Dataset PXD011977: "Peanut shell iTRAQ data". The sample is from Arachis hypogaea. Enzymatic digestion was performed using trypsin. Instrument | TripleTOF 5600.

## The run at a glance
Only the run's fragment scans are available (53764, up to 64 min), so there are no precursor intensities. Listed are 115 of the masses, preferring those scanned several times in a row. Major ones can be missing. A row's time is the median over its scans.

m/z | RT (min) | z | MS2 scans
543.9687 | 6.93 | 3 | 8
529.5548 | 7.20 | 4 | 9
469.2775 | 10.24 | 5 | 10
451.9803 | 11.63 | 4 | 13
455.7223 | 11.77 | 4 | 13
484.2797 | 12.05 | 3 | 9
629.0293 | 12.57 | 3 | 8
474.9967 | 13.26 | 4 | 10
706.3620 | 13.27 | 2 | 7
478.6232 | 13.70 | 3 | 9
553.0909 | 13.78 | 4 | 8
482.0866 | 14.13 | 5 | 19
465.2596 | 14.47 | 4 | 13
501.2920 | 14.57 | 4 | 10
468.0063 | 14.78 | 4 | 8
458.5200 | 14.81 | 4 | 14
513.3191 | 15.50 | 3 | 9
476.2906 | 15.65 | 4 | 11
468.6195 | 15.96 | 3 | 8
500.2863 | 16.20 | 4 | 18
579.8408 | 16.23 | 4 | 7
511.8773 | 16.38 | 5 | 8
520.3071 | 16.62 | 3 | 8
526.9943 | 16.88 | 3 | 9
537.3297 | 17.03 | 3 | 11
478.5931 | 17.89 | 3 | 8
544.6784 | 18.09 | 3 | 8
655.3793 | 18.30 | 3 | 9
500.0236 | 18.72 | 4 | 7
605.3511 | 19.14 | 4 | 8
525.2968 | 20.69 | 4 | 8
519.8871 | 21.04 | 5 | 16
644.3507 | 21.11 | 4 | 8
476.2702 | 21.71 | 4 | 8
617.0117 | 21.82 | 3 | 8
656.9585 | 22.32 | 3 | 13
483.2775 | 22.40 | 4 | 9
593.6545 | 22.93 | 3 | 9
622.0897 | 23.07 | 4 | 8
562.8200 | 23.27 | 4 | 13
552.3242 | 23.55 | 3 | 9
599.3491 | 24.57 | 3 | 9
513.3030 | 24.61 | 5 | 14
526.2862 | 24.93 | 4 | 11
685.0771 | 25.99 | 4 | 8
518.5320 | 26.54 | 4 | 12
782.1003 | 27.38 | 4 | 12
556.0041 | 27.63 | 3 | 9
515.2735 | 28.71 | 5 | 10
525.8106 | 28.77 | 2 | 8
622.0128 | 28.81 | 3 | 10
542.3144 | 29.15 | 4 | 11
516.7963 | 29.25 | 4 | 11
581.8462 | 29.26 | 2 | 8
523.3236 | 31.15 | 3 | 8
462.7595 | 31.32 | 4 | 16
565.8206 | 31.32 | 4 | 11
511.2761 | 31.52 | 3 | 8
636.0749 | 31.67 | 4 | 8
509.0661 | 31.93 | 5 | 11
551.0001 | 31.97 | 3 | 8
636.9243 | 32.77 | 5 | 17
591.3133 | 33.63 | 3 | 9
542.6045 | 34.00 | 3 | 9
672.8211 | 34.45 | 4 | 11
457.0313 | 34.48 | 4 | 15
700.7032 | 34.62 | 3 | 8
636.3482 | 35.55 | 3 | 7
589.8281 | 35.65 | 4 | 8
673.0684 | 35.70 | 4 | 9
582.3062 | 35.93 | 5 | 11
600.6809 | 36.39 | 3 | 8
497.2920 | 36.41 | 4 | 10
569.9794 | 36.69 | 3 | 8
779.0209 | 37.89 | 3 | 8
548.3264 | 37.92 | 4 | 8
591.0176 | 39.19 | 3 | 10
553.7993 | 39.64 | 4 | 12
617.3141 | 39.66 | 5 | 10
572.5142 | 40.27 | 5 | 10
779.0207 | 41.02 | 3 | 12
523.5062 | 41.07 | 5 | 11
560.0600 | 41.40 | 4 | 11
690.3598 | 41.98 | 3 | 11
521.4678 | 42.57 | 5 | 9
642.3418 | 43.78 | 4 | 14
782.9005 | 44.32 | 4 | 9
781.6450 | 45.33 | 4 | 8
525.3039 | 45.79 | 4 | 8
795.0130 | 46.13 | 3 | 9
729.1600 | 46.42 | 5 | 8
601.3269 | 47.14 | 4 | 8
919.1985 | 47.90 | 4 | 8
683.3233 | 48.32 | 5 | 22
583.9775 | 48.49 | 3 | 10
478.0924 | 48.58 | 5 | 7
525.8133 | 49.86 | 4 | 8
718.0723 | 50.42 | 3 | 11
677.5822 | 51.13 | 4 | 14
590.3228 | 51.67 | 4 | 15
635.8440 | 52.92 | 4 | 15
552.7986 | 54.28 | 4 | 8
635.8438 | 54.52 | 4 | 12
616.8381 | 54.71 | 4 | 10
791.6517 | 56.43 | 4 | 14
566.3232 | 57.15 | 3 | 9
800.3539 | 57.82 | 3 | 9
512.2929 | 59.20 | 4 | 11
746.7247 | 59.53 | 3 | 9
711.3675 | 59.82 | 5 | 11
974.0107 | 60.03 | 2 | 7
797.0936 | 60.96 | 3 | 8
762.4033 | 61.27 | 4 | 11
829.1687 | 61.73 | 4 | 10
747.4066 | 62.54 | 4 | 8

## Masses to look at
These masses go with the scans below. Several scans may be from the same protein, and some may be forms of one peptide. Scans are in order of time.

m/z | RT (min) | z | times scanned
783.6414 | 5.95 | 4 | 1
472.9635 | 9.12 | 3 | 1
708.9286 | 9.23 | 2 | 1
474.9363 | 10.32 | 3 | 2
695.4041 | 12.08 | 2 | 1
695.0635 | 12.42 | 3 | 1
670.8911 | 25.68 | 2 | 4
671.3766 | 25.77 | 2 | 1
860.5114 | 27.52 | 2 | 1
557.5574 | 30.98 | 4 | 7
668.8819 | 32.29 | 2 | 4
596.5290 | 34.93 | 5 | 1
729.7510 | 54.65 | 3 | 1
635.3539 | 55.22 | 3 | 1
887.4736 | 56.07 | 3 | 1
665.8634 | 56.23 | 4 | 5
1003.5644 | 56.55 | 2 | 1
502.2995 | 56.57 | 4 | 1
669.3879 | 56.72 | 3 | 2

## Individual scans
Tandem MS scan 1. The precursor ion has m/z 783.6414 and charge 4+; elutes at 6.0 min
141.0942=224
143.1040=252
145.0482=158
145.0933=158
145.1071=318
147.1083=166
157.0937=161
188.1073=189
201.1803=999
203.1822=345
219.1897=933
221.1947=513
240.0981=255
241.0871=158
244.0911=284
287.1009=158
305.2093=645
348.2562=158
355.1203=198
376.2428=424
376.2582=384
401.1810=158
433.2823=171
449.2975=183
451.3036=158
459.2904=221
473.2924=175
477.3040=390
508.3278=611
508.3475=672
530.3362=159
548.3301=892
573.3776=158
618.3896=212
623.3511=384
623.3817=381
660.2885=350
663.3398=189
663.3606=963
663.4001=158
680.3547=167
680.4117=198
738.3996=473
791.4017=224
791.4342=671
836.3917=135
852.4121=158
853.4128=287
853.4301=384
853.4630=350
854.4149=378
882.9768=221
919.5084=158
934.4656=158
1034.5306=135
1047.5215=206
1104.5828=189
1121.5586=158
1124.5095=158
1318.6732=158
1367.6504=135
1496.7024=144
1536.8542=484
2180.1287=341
Likeliest peptide: [iTRAQ8plex]-ATADQQQGK[iTRAQ8plex]VEENDGVDDDGK[iTRAQ8plex], 99%
Protein: PGR5-like protein (Ahy_Scaffold1g106621, A0A444WQV7)
Fragment assignments: intact tag 305.2093, a_1 348.2562, b_1 376.2428, a_2 449.2975, b_2-H2O 459.2904, b_2 477.3040, y_2 508.3475, b_3 548.3301, int QGK[iTRAQ8plex] 618.3896, b_4 663.3606, y_4 738.3996, b_5 791.4342, y_5-NH3 836.3917, y_5 853.4128, b_11^2+ 882.9768, y_6-H2O 934.4656, y_14-NH3^2+ 1034.5306, b_7 1047.5215, b_9 1536.8542, b_15 2180.1287

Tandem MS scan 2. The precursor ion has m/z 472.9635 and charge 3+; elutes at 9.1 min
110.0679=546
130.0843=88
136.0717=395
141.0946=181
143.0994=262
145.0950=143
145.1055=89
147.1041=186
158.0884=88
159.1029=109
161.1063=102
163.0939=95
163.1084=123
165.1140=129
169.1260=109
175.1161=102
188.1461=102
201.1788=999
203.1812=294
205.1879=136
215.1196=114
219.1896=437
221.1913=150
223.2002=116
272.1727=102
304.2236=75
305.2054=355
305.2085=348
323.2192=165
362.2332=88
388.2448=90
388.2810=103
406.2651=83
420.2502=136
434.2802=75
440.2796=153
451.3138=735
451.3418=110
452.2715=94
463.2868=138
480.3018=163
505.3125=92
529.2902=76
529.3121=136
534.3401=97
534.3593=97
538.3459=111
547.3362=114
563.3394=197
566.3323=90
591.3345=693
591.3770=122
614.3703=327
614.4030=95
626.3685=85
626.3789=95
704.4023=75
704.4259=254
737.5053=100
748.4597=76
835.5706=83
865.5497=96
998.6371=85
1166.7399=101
Likeliest peptide: [iTRAQ8plex]-TGQIVYK[iTRAQ8plex], 98%
Protein: NAD(P)-binding domain-containing protein (Ahy_A04g019770, A0A445DGI7)
Fragment assignments: b_1 406.2651, y_1 451.3138, b_2 463.2868, a_3 563.3394, b_3 591.3345, y_2 614.3703, b_4 704.4259

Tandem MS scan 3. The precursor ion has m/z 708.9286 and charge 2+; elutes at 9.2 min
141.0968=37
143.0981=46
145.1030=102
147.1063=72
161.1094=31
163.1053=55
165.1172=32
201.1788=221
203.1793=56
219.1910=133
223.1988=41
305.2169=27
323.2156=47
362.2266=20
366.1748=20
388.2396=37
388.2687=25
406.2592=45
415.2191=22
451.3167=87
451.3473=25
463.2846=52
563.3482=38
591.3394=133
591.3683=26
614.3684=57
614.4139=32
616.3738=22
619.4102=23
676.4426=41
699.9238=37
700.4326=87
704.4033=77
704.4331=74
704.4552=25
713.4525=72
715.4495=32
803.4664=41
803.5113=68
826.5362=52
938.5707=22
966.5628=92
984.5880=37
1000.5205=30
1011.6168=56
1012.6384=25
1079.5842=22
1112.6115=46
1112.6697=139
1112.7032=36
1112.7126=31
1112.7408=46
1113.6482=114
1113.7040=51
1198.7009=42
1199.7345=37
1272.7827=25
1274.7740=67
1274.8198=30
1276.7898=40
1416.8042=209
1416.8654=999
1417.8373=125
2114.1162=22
The same neutral mass as scan 2, at another charge and at about the same time. Shared peaks include that scan's b_1, b_2, b_3, b_4 and y_1.
Likeliest peptide: [iTRAQ8plex]-TGQIVYK[iTRAQ8plex], 99%
Protein: NAD(P)-binding domain-containing protein (Ahy_A04g019770, A0A445DGI7)
Fragment assignments: b_1 406.2592, y_1 451.3167, b_2 463.2846, a_3 563.3482, b_3 591.3394, precursor-H2O^2+ 699.9238, precursor-NH3^2+ 700.4326, b_4 704.4331, y_3 713.4525, y_4 826.5362, b_6 966.5628, y_6 1011.6168, precursor 1416.8654

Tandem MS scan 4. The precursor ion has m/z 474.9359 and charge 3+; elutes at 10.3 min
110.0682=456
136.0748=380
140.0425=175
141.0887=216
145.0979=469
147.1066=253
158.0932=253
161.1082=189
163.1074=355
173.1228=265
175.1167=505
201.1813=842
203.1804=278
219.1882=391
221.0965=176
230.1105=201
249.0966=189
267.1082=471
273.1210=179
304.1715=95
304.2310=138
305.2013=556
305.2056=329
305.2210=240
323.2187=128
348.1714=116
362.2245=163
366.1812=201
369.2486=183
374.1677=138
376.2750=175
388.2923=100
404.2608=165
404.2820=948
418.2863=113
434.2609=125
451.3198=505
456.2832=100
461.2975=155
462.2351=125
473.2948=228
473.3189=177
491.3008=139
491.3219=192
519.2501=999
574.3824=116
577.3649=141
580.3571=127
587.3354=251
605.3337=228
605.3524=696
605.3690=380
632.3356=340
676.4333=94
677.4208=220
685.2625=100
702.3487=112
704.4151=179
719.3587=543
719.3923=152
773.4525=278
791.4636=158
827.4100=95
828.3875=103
Likeliest peptide: [iTRAQ8plex]-VSNVSLGATDR, 99%
Protein: RRM domain-containing protein (Ahy_Scaffold1g107411, A0A444WVS5)
Fragment assignments: y_1-NH3 158.0932, y_1 175.1167, y_2-NH3 273.1210, y_3-NH3 374.1677, b_1 404.2820, y_4 462.2351, b_2-H2O 473.2948, b_2 491.3219, y_5 519.2501, a_3 577.3649, b_3-H2O 587.3354, b_3 605.3524, y_6 632.3356, y_7-NH3 702.3487, b_4 704.4151, y_7 719.3587, b_5-H2O 773.4525, b_5 791.4636

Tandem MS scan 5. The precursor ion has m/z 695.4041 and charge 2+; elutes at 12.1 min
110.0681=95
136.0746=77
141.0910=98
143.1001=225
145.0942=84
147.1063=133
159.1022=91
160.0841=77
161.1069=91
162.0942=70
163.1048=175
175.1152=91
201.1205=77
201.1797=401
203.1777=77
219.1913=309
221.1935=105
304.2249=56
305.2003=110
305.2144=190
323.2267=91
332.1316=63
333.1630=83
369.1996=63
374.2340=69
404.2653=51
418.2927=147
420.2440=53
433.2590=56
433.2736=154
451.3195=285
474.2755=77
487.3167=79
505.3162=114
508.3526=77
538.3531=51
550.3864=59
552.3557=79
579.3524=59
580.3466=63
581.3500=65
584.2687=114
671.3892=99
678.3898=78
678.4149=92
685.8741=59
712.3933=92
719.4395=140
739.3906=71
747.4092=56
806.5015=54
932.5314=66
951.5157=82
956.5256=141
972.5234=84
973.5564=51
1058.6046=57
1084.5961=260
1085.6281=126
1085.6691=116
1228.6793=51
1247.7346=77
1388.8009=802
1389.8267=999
Likeliest peptide: [iTRAQ8plex]-LM[Oxidation]SSTVK[iTRAQ8plex], 20% / [iTRAQ8plex]-LSFEASK[iTRAQ8plex], 15%
Fragment assignments under the best match: b_1 418.2927, y_1 451.3195, y_2 550.3864, b_4 739.3906, y_6 972.5234

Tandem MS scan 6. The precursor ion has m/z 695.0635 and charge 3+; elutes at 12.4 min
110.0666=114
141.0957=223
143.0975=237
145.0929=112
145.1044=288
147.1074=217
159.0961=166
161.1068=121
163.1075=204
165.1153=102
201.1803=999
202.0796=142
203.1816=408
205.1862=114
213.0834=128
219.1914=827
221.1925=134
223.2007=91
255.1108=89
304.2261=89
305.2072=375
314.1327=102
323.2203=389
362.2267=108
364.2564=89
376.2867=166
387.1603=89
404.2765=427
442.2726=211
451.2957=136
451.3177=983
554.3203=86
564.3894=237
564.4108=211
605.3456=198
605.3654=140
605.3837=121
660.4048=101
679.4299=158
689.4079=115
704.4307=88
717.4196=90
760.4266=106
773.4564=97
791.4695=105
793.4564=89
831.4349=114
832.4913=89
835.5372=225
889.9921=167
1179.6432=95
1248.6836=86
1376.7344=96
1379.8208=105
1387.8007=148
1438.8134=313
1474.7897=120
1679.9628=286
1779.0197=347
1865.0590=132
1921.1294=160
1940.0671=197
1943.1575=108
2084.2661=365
Relative to scan 4, the neutral mass is about 660.38 Da heavier. Shared peaks include scan 4's b_1, b_3, b_4 and b_5. Moved by the same mass: that scan's y_5 to 1179.6432 (y_8 here).
Likeliest peptide: [iTRAQ8plex]-VSNVSLGATDRDIK[iTRAQ8plex], 95%
Protein: RRM domain-containing protein (Ahy_Scaffold1g107411, A0A444WVS5)
Fragment assignments: a_1 376.2867, b_1 404.2765, y_1 451.3177, y_2 564.4108, b_3 605.3654, y_3 679.4299, precursor-NH3^3+ 689.4079, b_4 704.4307, b_5-H2O 773.4564, b_5 791.4695, y_4 835.5372, y_8 1179.6432, b_10 1248.6836, y_13 1679.9628

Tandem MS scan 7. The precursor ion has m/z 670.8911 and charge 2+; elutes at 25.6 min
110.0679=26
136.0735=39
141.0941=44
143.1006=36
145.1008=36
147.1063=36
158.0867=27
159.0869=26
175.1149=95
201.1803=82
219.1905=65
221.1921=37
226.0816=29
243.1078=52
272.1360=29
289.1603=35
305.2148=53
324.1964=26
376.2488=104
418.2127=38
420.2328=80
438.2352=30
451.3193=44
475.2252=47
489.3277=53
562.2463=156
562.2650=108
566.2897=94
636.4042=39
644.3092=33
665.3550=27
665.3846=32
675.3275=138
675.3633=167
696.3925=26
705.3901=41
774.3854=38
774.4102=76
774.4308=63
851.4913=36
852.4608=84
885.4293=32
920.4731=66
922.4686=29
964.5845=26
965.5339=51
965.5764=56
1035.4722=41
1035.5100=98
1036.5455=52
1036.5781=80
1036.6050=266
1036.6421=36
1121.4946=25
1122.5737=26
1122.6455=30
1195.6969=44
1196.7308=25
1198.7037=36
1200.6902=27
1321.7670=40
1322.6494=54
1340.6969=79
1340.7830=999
Likeliest peptide: [iTRAQ8plex]-ALFSQITTR, 90%
Protein: NAD(P)-binding domain-containing protein (Ahy_A04g019770, A0A445DGI7)
Fragment assignments: intact tag 305.2148, b_1 376.2488, y_7-NH3^2+ 418.2127, b_2 489.3277, b_3 636.4042, y_6 705.3901, b_5 851.4913, y_7 852.4608, b_6 964.5845, y_8 965.5339, precursor 1340.7830

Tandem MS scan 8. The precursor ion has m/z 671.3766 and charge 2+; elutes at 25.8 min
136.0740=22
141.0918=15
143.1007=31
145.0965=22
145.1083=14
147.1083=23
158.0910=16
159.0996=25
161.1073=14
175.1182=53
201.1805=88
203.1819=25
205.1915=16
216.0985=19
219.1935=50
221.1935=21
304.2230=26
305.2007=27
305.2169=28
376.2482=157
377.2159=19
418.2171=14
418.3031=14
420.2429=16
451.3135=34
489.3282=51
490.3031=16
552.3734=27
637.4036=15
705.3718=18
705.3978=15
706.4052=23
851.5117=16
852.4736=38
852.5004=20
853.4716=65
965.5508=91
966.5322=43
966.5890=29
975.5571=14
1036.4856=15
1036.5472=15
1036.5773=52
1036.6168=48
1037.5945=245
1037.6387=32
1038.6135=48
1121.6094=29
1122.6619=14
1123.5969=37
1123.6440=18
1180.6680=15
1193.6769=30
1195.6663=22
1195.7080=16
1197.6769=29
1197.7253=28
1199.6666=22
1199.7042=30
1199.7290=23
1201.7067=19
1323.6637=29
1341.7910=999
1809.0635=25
Relative to scan 7, this peptide measures about 0.97 Da heavier. Shared peaks include that scan's b_1 and b_2. Shifted by that mass: that scan's b_5 to 852.4736, b_6 to 965.5508.
Likeliest peptide: [iTRAQ8plex]-ALFSQ[Deamidated]ITTR, 55%
Protein: NAD(P)-binding domain-containing protein (Ahy_A04g019770, A0A445DGI7), if the peptide is right
Fragment assignments: y_1-NH3 158.0910, y_1 175.1182, b_1 376.2482, y_3 377.2159, y_7-H2O^2+ 418.2171, b_2 489.3282, y_4 490.3031, b_5 852.4736, b_6 965.5508, y_8 966.5322

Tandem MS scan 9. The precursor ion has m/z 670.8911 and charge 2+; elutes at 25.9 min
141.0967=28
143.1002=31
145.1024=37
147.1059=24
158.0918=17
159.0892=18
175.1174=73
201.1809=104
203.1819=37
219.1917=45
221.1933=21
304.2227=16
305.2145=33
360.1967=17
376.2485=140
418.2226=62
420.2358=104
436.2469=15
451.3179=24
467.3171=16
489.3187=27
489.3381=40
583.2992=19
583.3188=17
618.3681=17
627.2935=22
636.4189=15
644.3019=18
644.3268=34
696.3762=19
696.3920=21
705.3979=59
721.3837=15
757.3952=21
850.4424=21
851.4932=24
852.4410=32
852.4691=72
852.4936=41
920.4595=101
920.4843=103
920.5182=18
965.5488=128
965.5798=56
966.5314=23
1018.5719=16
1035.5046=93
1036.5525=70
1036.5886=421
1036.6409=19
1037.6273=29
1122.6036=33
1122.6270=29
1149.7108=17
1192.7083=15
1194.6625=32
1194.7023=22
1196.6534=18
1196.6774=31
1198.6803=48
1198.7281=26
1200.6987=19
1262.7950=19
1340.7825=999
Same precursor as scan 7 and at about the same time. The peaks in common include that scan's b_1, b_2, b_3, b_5, y_6, y_7 and y_8.
Likeliest peptide: [iTRAQ8plex]-ALFSQITTR, 99%
Protein: NAD(P)-binding domain-containing protein (Ahy_A04g019770, A0A445DGI7)
Fragment assignments: y_1-NH3 158.0918, y_1 175.1174, intact tag 305.2145, y_3-NH3 360.1967, b_1 376.2485, y_7-NH3^2+ 418.2226, b_2 489.3381, y_5 618.3681, b_3 636.4189, y_6 705.3979, b_5 851.4932, y_7 852.4691, y_8 965.5488

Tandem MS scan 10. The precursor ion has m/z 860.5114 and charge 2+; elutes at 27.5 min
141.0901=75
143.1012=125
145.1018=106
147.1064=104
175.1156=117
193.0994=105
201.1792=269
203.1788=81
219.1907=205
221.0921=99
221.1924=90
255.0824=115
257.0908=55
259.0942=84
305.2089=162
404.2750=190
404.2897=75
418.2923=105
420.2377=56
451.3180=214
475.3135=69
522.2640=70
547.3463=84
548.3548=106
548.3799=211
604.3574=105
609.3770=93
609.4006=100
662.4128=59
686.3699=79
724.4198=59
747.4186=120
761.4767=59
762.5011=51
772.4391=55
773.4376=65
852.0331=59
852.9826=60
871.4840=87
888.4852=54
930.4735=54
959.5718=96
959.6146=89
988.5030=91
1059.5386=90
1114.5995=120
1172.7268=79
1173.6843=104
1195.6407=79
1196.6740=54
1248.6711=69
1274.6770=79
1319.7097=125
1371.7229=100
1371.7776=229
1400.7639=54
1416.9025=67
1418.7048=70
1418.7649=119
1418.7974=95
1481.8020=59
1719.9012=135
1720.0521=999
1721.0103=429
Likeliest peptide: [iTRAQ8plex]-LEEALVVNPK[iTRAQ8plex], 90%
Protein: Mitochondrial import receptor subunit TOM20 (Ahy_B10g106081, A0A444X9R9)
Fragment assignments: b_1 418.2923, y_1 451.3180, b_2 547.3463, y_2 548.3799, y_3 662.4128, b_4 747.4186, y_4 761.4767, b_6 959.5718, precursor 1720.0521

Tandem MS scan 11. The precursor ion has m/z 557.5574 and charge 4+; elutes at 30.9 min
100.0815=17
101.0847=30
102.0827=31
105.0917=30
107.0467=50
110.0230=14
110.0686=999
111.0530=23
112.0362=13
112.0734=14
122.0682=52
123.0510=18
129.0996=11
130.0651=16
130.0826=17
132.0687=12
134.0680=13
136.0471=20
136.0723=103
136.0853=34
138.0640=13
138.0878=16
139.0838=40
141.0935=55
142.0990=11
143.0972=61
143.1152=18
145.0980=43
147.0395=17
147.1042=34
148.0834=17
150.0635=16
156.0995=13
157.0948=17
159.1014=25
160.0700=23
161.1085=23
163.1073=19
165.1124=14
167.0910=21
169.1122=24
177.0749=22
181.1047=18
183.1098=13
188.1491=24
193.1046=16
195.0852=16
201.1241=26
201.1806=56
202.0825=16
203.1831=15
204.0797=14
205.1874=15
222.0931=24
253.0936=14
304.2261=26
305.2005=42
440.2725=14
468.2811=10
Likeliest peptide: no reliable match

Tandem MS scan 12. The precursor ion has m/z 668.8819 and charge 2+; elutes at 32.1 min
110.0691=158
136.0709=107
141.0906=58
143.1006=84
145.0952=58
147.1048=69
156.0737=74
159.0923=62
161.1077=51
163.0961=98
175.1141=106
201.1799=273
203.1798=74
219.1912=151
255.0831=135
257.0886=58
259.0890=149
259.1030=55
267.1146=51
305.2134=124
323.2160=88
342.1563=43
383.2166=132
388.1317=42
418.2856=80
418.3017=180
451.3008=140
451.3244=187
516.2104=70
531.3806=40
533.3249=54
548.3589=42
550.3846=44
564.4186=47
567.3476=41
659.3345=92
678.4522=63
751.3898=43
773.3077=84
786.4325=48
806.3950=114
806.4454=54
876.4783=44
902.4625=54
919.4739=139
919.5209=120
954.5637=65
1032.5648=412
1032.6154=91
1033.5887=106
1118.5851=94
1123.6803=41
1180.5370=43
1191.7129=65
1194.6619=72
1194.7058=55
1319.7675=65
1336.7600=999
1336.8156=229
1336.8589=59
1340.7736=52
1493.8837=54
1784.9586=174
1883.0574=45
Likeliest peptide: [iTRAQ8plex]-LLFFEHAR, 98%
Protein: Mitochondrial import receptor subunit TOM20 (Ahy_B10g106081, A0A444X9R9)
Fragment assignments: immonium H 110.0691, intact tag 305.2134, y_3 383.2166, b_1 418.3017, b_2 531.3806, y_5 659.3345, b_3 678.4522, y_6 806.3950, y_7-NH3 902.4625, y_7 919.4739, b_5 954.5637

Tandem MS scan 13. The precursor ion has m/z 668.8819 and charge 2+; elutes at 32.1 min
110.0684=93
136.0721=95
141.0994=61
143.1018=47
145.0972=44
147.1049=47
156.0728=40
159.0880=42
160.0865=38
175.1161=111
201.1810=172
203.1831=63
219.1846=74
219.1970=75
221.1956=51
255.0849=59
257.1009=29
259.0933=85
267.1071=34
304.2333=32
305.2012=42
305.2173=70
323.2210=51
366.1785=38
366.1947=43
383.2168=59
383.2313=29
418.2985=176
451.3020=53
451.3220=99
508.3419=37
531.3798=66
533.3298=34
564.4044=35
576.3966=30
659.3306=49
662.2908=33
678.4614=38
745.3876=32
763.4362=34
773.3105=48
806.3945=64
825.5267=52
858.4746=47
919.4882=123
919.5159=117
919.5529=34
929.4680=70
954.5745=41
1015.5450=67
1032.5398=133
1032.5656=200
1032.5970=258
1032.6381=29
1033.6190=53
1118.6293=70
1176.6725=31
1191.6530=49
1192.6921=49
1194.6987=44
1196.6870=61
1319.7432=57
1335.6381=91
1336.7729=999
Same precursor as scan 12 and at about the same time. The peaks in common include that scan's b_1, b_2, b_3, b_5, y_3, y_5, y_6 and y_7.
Likeliest peptide: [iTRAQ8plex]-LLFFEHAR, 99%
Protein: Mitochondrial import receptor subunit TOM20 (Ahy_B10g106081, A0A444X9R9)
Fragment assignments: immonium H 110.0684, y_1 175.1161, y_3-NH3 366.1947, y_3 383.2168, b_1 418.2985, b_2 531.3798, y_5 659.3306, b_3 678.4614, y_6 806.3945, b_4 825.5267, y_7 919.4882, b_5 954.5745, precursor 1336.7729

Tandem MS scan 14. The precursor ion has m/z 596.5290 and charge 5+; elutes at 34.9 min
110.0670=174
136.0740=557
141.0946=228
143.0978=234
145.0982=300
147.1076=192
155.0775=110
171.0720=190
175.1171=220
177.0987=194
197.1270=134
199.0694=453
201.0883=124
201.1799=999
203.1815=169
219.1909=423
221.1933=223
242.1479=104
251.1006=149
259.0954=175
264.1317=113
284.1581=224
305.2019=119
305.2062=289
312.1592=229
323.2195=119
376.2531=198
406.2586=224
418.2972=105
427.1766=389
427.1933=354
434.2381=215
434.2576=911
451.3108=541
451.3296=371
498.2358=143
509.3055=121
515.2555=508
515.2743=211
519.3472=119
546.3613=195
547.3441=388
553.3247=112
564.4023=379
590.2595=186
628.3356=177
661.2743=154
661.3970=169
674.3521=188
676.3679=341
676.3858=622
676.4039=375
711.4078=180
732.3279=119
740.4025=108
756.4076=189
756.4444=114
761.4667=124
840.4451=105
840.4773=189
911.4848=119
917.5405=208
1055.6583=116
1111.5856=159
Likeliest peptide: [iTRAQ8plex]-ELELAGFQYLGGPEDGDK[iTRAQ8plex]K[iTRAQ8plex], 90%
Protein: phosphoglycolate phosphatase (Ahy_B04g073612, A0A444ZQV2)
Fragment assignments: immonium Y 136.0740, a_1 406.2586, b_1 434.2576, y_1 451.3108, a_2 519.3472, b_2 547.3441, b_3 676.3858, b_6 917.5405, y_4 1055.6583

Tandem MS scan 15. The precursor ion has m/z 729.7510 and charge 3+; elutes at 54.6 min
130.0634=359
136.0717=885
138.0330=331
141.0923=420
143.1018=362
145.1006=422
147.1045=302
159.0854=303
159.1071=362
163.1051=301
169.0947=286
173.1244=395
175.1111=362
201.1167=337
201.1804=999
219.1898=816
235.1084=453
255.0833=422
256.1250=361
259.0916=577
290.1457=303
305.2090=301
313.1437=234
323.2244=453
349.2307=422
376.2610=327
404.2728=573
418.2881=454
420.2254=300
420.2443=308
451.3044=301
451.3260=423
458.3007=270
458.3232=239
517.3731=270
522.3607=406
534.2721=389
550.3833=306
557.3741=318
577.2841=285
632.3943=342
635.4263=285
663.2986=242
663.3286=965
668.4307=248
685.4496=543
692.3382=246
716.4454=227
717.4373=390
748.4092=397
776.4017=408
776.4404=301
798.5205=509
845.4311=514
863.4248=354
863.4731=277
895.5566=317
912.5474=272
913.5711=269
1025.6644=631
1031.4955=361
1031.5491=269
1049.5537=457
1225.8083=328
Likeliest peptide: [iTRAQ8plex]-DNELSVSLLNIQVGLIR, 99%
Protein: tRNA-binding domain-containing protein (Ahy_A10g048788, A0A445B5W2)
Fragment assignments: intact tag 305.2090, b_1 420.2443, y_4 458.3007, b_2 534.2721, y_5 557.3741, b_3 663.3286, a_4 748.4092, b_4 776.4017, y_7 798.5205, b_5-H2O 845.4311, b_5 863.4248, y_8 912.5474, y_9 1025.6644, b_7-H2O 1031.5491, b_7 1049.5537

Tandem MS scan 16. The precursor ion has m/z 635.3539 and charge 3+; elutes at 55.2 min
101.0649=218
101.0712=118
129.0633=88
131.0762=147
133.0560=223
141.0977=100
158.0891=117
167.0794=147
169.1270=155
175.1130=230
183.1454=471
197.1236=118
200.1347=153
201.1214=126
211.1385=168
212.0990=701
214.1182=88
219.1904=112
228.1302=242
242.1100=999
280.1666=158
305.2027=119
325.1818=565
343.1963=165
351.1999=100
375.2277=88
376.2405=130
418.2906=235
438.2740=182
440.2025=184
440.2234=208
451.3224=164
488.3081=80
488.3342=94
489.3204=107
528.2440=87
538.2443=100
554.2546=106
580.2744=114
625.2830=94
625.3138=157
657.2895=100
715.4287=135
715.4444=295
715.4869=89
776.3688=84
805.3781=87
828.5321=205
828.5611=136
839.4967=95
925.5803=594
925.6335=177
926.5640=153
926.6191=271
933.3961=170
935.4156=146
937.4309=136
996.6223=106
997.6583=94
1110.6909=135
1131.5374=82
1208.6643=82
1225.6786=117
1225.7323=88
Likeliest peptide: [Acetyl]-AQIPNLDNAPINLISIR, 90%
Protein: Malic enzyme N-terminal domain-containing protein (Ahy_B03g066091, A0A445A335)
Fragment assignments: immonium Q 101.0712, a_2 214.1182, b_2 242.1100, y_3 375.2277, int PNLDN 554.2546, y_6 715.4444, y_7 828.5321, y_8 925.5803, y_9 996.6223, y_11-NH3 1208.6643, y_11 1225.6786

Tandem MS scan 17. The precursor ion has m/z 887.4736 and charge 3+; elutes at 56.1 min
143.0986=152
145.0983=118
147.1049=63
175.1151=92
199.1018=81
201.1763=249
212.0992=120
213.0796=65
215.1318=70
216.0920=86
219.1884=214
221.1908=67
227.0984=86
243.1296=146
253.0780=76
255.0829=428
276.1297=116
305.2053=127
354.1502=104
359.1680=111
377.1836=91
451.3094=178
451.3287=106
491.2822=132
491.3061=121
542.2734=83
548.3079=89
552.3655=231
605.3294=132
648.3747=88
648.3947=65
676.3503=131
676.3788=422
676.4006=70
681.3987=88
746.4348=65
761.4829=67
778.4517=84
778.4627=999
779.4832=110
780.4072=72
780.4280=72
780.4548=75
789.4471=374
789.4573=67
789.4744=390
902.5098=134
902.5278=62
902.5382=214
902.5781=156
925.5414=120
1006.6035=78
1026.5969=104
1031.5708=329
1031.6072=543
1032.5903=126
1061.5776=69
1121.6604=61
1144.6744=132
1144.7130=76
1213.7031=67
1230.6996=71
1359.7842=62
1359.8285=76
Likeliest peptide: [iTRAQ8plex]-WGGALLELSQFQTFPETK[iTRAQ8plex], 99%
Protein: Mitochondrial import receptor subunit TOM20 (Ahy_B10g106081, A0A444X9R9)
Fragment assignments: int FQT-H2O 359.1680, int FQT 377.1836, y_1 451.3094, b_1 491.2822, b_2 548.3079, y_2 552.3655, b_3 605.3294, a_4 648.3747, b_4 676.3788, y_3 681.3987, y_4 778.4627, b_5 789.4573, b_6 902.5382, y_5 925.5414, y_6 1026.5969, b_7 1031.5708, b_8 1144.6744, b_9-H2O 1213.7031, b_10 1359.7842

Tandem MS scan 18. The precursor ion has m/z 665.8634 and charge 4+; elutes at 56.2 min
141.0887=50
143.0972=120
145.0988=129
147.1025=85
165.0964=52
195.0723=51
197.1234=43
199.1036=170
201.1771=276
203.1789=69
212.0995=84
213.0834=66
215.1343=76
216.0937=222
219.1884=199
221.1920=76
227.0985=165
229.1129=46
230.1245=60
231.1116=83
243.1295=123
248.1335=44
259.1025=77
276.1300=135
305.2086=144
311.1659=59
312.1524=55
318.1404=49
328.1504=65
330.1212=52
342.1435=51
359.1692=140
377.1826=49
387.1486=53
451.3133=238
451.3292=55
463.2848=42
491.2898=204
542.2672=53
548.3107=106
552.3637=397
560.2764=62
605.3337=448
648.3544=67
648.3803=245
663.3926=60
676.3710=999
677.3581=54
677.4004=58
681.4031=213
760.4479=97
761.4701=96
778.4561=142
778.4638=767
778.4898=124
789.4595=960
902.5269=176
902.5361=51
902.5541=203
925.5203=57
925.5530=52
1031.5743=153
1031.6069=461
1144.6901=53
The same neutral mass as scan 17, in a different charge state and at about the same time. Recurring here: that scan's b_5, b_6, b_7, y_1, y_2, y_3, y_4 and y_5.
Likeliest peptide: [iTRAQ8plex]-WGGALLELSQFQTFPETK[iTRAQ8plex], 99%
Protein: Mitochondrial import receptor subunit TOM20 (Ahy_B10g106081, A0A444X9R9)
Fragment assignments: intact tag 305.2086, int PET 328.1504, int FQT-H2O 359.1692, int FQT 377.1826, y_1 451.3133, b_1 491.2898, b_2 548.3107, y_2 552.3637, b_3 605.3337, y_3-H2O 663.3926, b_4 676.3710, y_3 681.4031, y_4-H2O 760.4479, y_4 778.4638, b_5 789.4595, b_6 902.5361, y_5 925.5203, b_7 1031.5743

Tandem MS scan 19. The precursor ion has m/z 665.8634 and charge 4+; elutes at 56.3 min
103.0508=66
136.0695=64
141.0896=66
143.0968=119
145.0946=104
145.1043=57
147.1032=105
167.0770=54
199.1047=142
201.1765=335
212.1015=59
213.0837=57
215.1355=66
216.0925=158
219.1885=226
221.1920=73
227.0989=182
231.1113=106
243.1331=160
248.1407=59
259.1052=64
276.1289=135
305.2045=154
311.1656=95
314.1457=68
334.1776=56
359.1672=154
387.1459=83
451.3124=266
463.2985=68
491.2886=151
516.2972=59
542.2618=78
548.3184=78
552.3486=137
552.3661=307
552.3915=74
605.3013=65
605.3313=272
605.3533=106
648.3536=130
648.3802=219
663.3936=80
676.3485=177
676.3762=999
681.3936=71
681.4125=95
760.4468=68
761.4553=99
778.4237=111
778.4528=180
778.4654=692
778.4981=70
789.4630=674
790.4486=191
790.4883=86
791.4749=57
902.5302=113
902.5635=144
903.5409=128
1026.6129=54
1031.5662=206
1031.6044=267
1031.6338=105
The same precursor as scan 18 and at about the same time. The peaks in common include that scan's b_4, b_5, b_6, b_7, y_1, y_2, y_3 and y_4.
Likeliest peptide: [iTRAQ8plex]-WGGALLELSQFQTFPETK[iTRAQ8plex], 99%
Protein: Mitochondrial import receptor subunit TOM20 (Ahy_B10g106081, A0A444X9R9)
Fragment assignments: int LE 243.1331, y_1 451.3124, a_1 463.2985, b_1 491.2886, b_2 548.3184, y_2 552.3661, b_3 605.3313, a_4 648.3802, y_3-H2O 663.3936, b_4 676.3762, y_3 681.4125, y_4-H2O 760.4468, y_4 778.4654, b_5 789.4630, b_6 902.5302, b_6 iso1 903.5409, b_7 1031.5662

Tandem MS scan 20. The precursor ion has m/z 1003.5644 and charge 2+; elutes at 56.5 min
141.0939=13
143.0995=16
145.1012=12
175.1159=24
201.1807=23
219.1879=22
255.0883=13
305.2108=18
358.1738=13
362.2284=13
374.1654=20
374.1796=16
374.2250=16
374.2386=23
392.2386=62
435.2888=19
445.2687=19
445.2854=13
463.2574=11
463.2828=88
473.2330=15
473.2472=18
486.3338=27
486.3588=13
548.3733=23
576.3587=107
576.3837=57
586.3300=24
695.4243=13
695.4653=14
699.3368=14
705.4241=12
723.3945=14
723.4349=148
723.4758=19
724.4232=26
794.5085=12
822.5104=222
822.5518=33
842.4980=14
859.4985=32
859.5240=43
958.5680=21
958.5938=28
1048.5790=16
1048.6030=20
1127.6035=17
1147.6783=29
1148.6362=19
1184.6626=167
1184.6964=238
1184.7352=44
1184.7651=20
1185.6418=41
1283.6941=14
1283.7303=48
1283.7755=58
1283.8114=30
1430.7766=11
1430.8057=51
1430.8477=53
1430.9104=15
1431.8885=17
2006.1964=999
Likeliest peptide: [iTRAQ8plex]-SALFVPEVPFEVLVR, 99%
Protein: Dynamin-related protein 3A (Ahy_B10g101201, A0A444WZ08)
Fragment assignments: y_1 175.1159, intact tag 305.2108, b_1 392.2386, a_2 435.2888, b_2-H2O 445.2687, b_2 463.2828, y_4 486.3338, a_3 548.3733, b_3 576.3587, int PEVPFE 699.3368, b_4-H2O 705.4241, b_4 723.4349, a_5 794.5085, b_5 822.5104, y_7 859.4985, y_8 958.5680, b_7 1048.6030, b_8 1147.6783, y_10 1184.6626, y_11 1283.7303, y_12 1430.8057

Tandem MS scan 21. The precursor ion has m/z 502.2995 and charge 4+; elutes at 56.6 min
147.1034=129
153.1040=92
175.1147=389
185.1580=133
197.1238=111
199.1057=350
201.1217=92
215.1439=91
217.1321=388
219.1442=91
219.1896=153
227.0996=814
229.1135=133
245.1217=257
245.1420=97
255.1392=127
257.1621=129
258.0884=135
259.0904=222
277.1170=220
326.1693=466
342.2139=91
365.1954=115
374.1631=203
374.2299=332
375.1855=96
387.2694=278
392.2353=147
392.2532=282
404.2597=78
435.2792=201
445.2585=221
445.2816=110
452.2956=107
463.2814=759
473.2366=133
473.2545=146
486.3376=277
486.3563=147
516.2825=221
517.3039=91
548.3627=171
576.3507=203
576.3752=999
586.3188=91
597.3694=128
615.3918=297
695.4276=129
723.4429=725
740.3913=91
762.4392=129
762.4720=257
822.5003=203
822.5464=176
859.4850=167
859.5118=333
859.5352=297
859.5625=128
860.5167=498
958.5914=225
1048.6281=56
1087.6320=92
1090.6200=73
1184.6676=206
The same neutral mass as scan 20, in a different charge state and at about the same time. Recurring here: that scan's b_2, b_4, b_5, y_4, y_7 and y_10.
Likeliest peptide: [iTRAQ8plex]-SALFVPEVPFEVLVR, 99%
Protein: Dynamin-related protein 3A (Ahy_B10g101201, A0A444WZ08)
Fragment assignments: y_2-NH3 257.1621, int VPE 326.1693, y_3 387.2694, a_2 435.2792, b_2 463.2814, int FVPE 473.2366, y_4 486.3376, a_3 548.3627, b_3 576.3752, y_5-H2O 597.3694, y_5 615.3918, b_4 723.4429, y_6 762.4392, b_5 822.5003, y_7 859.5118, y_9 1087.6320, y_10 1184.6676

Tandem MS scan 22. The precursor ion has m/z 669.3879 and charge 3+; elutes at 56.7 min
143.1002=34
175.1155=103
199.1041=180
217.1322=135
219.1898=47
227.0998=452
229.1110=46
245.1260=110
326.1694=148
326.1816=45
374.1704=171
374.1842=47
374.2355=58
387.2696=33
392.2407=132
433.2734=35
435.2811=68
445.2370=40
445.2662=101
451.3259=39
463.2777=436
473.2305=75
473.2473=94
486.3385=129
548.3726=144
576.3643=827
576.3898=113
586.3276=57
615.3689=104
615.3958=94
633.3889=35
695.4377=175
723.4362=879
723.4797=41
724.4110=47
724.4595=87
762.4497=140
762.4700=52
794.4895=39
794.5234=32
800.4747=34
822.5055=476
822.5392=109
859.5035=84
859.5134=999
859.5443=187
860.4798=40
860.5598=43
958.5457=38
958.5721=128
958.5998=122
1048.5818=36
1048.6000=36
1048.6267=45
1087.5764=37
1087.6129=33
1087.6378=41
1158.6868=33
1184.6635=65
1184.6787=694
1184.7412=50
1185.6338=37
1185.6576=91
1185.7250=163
The same neutral mass as scan 21, in a different charge state and at about the same time. The peaks in common include that scan's b_4, b_5, y_3, y_4, y_6, y_7, y_9 and y_10.
Likeliest peptide: [iTRAQ8plex]-SALFVPEVPFEVLVR, 99%
Protein: Dynamin-related protein 3A (Ahy_B10g101201, A0A444WZ08)
Fragment assignments: y_1 175.1155, int PF-CO 217.1322, int PE 227.0998, int PF 245.1260, int VPE 326.1694, int PFE 374.1704, y_3 387.2696, b_1 392.2407, a_2 435.2811, b_2-H2O 445.2662, b_2 463.2777, y_4 486.3385, a_3 548.3726, b_3 576.3643, a_4 695.4377, b_4 723.4362, y_6 762.4497, b_5 822.5055, y_7 859.5035, y_8 958.5721, b_7 1048.6000, y_9 1087.6129, y_10 1184.6635

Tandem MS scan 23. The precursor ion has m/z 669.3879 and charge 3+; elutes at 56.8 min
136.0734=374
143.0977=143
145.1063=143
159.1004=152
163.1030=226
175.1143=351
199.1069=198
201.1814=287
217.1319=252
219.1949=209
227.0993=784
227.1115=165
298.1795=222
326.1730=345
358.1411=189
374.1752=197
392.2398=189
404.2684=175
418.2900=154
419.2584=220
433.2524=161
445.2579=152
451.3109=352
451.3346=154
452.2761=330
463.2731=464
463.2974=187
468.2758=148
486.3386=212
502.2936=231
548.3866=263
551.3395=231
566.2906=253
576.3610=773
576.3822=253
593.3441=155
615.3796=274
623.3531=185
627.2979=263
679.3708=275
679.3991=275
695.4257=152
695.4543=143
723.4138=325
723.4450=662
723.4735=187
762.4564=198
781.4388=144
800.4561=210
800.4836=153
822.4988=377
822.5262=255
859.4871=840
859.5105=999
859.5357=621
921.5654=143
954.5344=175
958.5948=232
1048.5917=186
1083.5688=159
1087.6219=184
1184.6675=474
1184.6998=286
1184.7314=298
Same precursor as scan 22 and at about the same time. Recurring here: scan 22's b_4, b_5, b_7, y_4, y_6, y_7, y_9 and y_10.
Likeliest peptide: [iTRAQ8plex]-SALFVPEVPFEVLVR, 99%
Protein: Dynamin-related protein 3A (Ahy_B10g101201, A0A444WZ08)
Fragment assignments: b_1 392.2398, b_2 463.2731, y_4 486.3386, b_3 576.3610, y_5 615.3796, b_4 723.4450, y_6 762.4564, b_5 822.4988, y_7 859.5105, b_7 1048.5917, y_9 1087.6219, y_10 1184.6675

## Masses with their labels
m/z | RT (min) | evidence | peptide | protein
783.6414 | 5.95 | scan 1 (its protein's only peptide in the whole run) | [iTRAQ8plex]-ATADQQQGK[iTRAQ8plex]VEENDGVDDDGK[iTRAQ8plex] | PGR5-like protein (A0A444WQV7) (rests on one peptide)
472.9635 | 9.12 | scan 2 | [iTRAQ8plex]-TGQIVYK[iTRAQ8plex] | NAD(P)-binding domain-containing protein (A0A445DGI7)
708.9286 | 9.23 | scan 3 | [iTRAQ8plex]-TGQIVYK[iTRAQ8plex] | NAD(P)-binding domain-containing protein (A0A445DGI7)
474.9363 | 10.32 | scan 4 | [iTRAQ8plex]-VSNVSLGATDR | RRM domain-containing protein (A0A444WVS5)
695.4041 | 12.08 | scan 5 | [iTRAQ8plex]-LM[Oxidation]SSTVK[iTRAQ8plex] (only a guess) | -
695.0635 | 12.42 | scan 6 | [iTRAQ8plex]-VSNVSLGATDRDIK[iTRAQ8plex] | RRM domain-containing protein (A0A444WVS5)
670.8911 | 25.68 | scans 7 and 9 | [iTRAQ8plex]-ALFSQITTR | NAD(P)-binding domain-containing protein (A0A445DGI7)
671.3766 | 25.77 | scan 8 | [iTRAQ8plex]-ALFSQ[Deamidated]ITTR (uncertain) | NAD(P)-binding domain-containing protein (A0A445DGI7), if the peptide is right
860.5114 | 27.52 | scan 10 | [iTRAQ8plex]-LEEALVVNPK[iTRAQ8plex] | Mitochondrial import receptor subunit TOM20 (A0A444X9R9)
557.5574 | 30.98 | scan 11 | unknown | -
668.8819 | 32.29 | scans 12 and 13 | [iTRAQ8plex]-LLFFEHAR | Mitochondrial import receptor subunit TOM20 (A0A444X9R9)
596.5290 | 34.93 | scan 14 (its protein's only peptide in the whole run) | [iTRAQ8plex]-ELELAGFQYLGGPEDGDK[iTRAQ8plex]K[iTRAQ8plex] | phosphoglycolate phosphatase (A0A444ZQV2) (rests on one peptide)
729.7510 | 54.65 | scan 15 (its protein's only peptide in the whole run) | [iTRAQ8plex]-DNELSVSLLNIQVGLIR | tRNA-binding domain-containing protein (A0A445B5W2) (rests on one peptide)
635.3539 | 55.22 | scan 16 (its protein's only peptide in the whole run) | [Acetyl]-AQIPNLDNAPINLISIR | Malic enzyme N-terminal domain-containing protein (A0A445A335) (rests on one peptide)
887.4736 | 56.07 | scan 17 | [iTRAQ8plex]-WGGALLELSQFQTFPETK[iTRAQ8plex] | Mitochondrial import receptor subunit TOM20 (A0A444X9R9)
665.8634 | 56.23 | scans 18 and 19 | [iTRAQ8plex]-WGGALLELSQFQTFPETK[iTRAQ8plex] | Mitochondrial import receptor subunit TOM20 (A0A444X9R9)
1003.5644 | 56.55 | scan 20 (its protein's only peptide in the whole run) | [iTRAQ8plex]-SALFVPEVPFEVLVR | Dynamin-related protein 3A (A0A444WZ08) (rests on one peptide)
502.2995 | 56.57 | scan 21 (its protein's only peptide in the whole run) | [iTRAQ8plex]-SALFVPEVPFEVLVR | Dynamin-related protein 3A (A0A444WZ08) (rests on one peptide)
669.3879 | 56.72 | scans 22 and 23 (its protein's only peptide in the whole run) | [iTRAQ8plex]-SALFVPEVPFEVLVR | Dynamin-related protein 3A (A0A444WZ08) (rests on one peptide)

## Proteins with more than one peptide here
- Scans 2, 3, 7 and 9: 2 peptides of NAD(P)-binding domain-containing protein (Ahy_A04g019770, A0A445DGI7). These scans cover residues 80-86 and 817-825 of its 826 residues. Scan 8 may belong here too.
- Scans 4 and 6: 2 peptides of RRM domain-containing protein (Ahy_Scaffold1g107411, A0A444WVS5). These scans cover residues 9-22 of its 281 residues.
- Scans 10, 12, 13, 17, 18 and 19: 3 peptides of Mitochondrial import receptor subunit TOM20 (Ahy_B10g106081, A0A444X9R9). These scans cover residues 11-18, 38-55 and 65-74 of its 443 residues.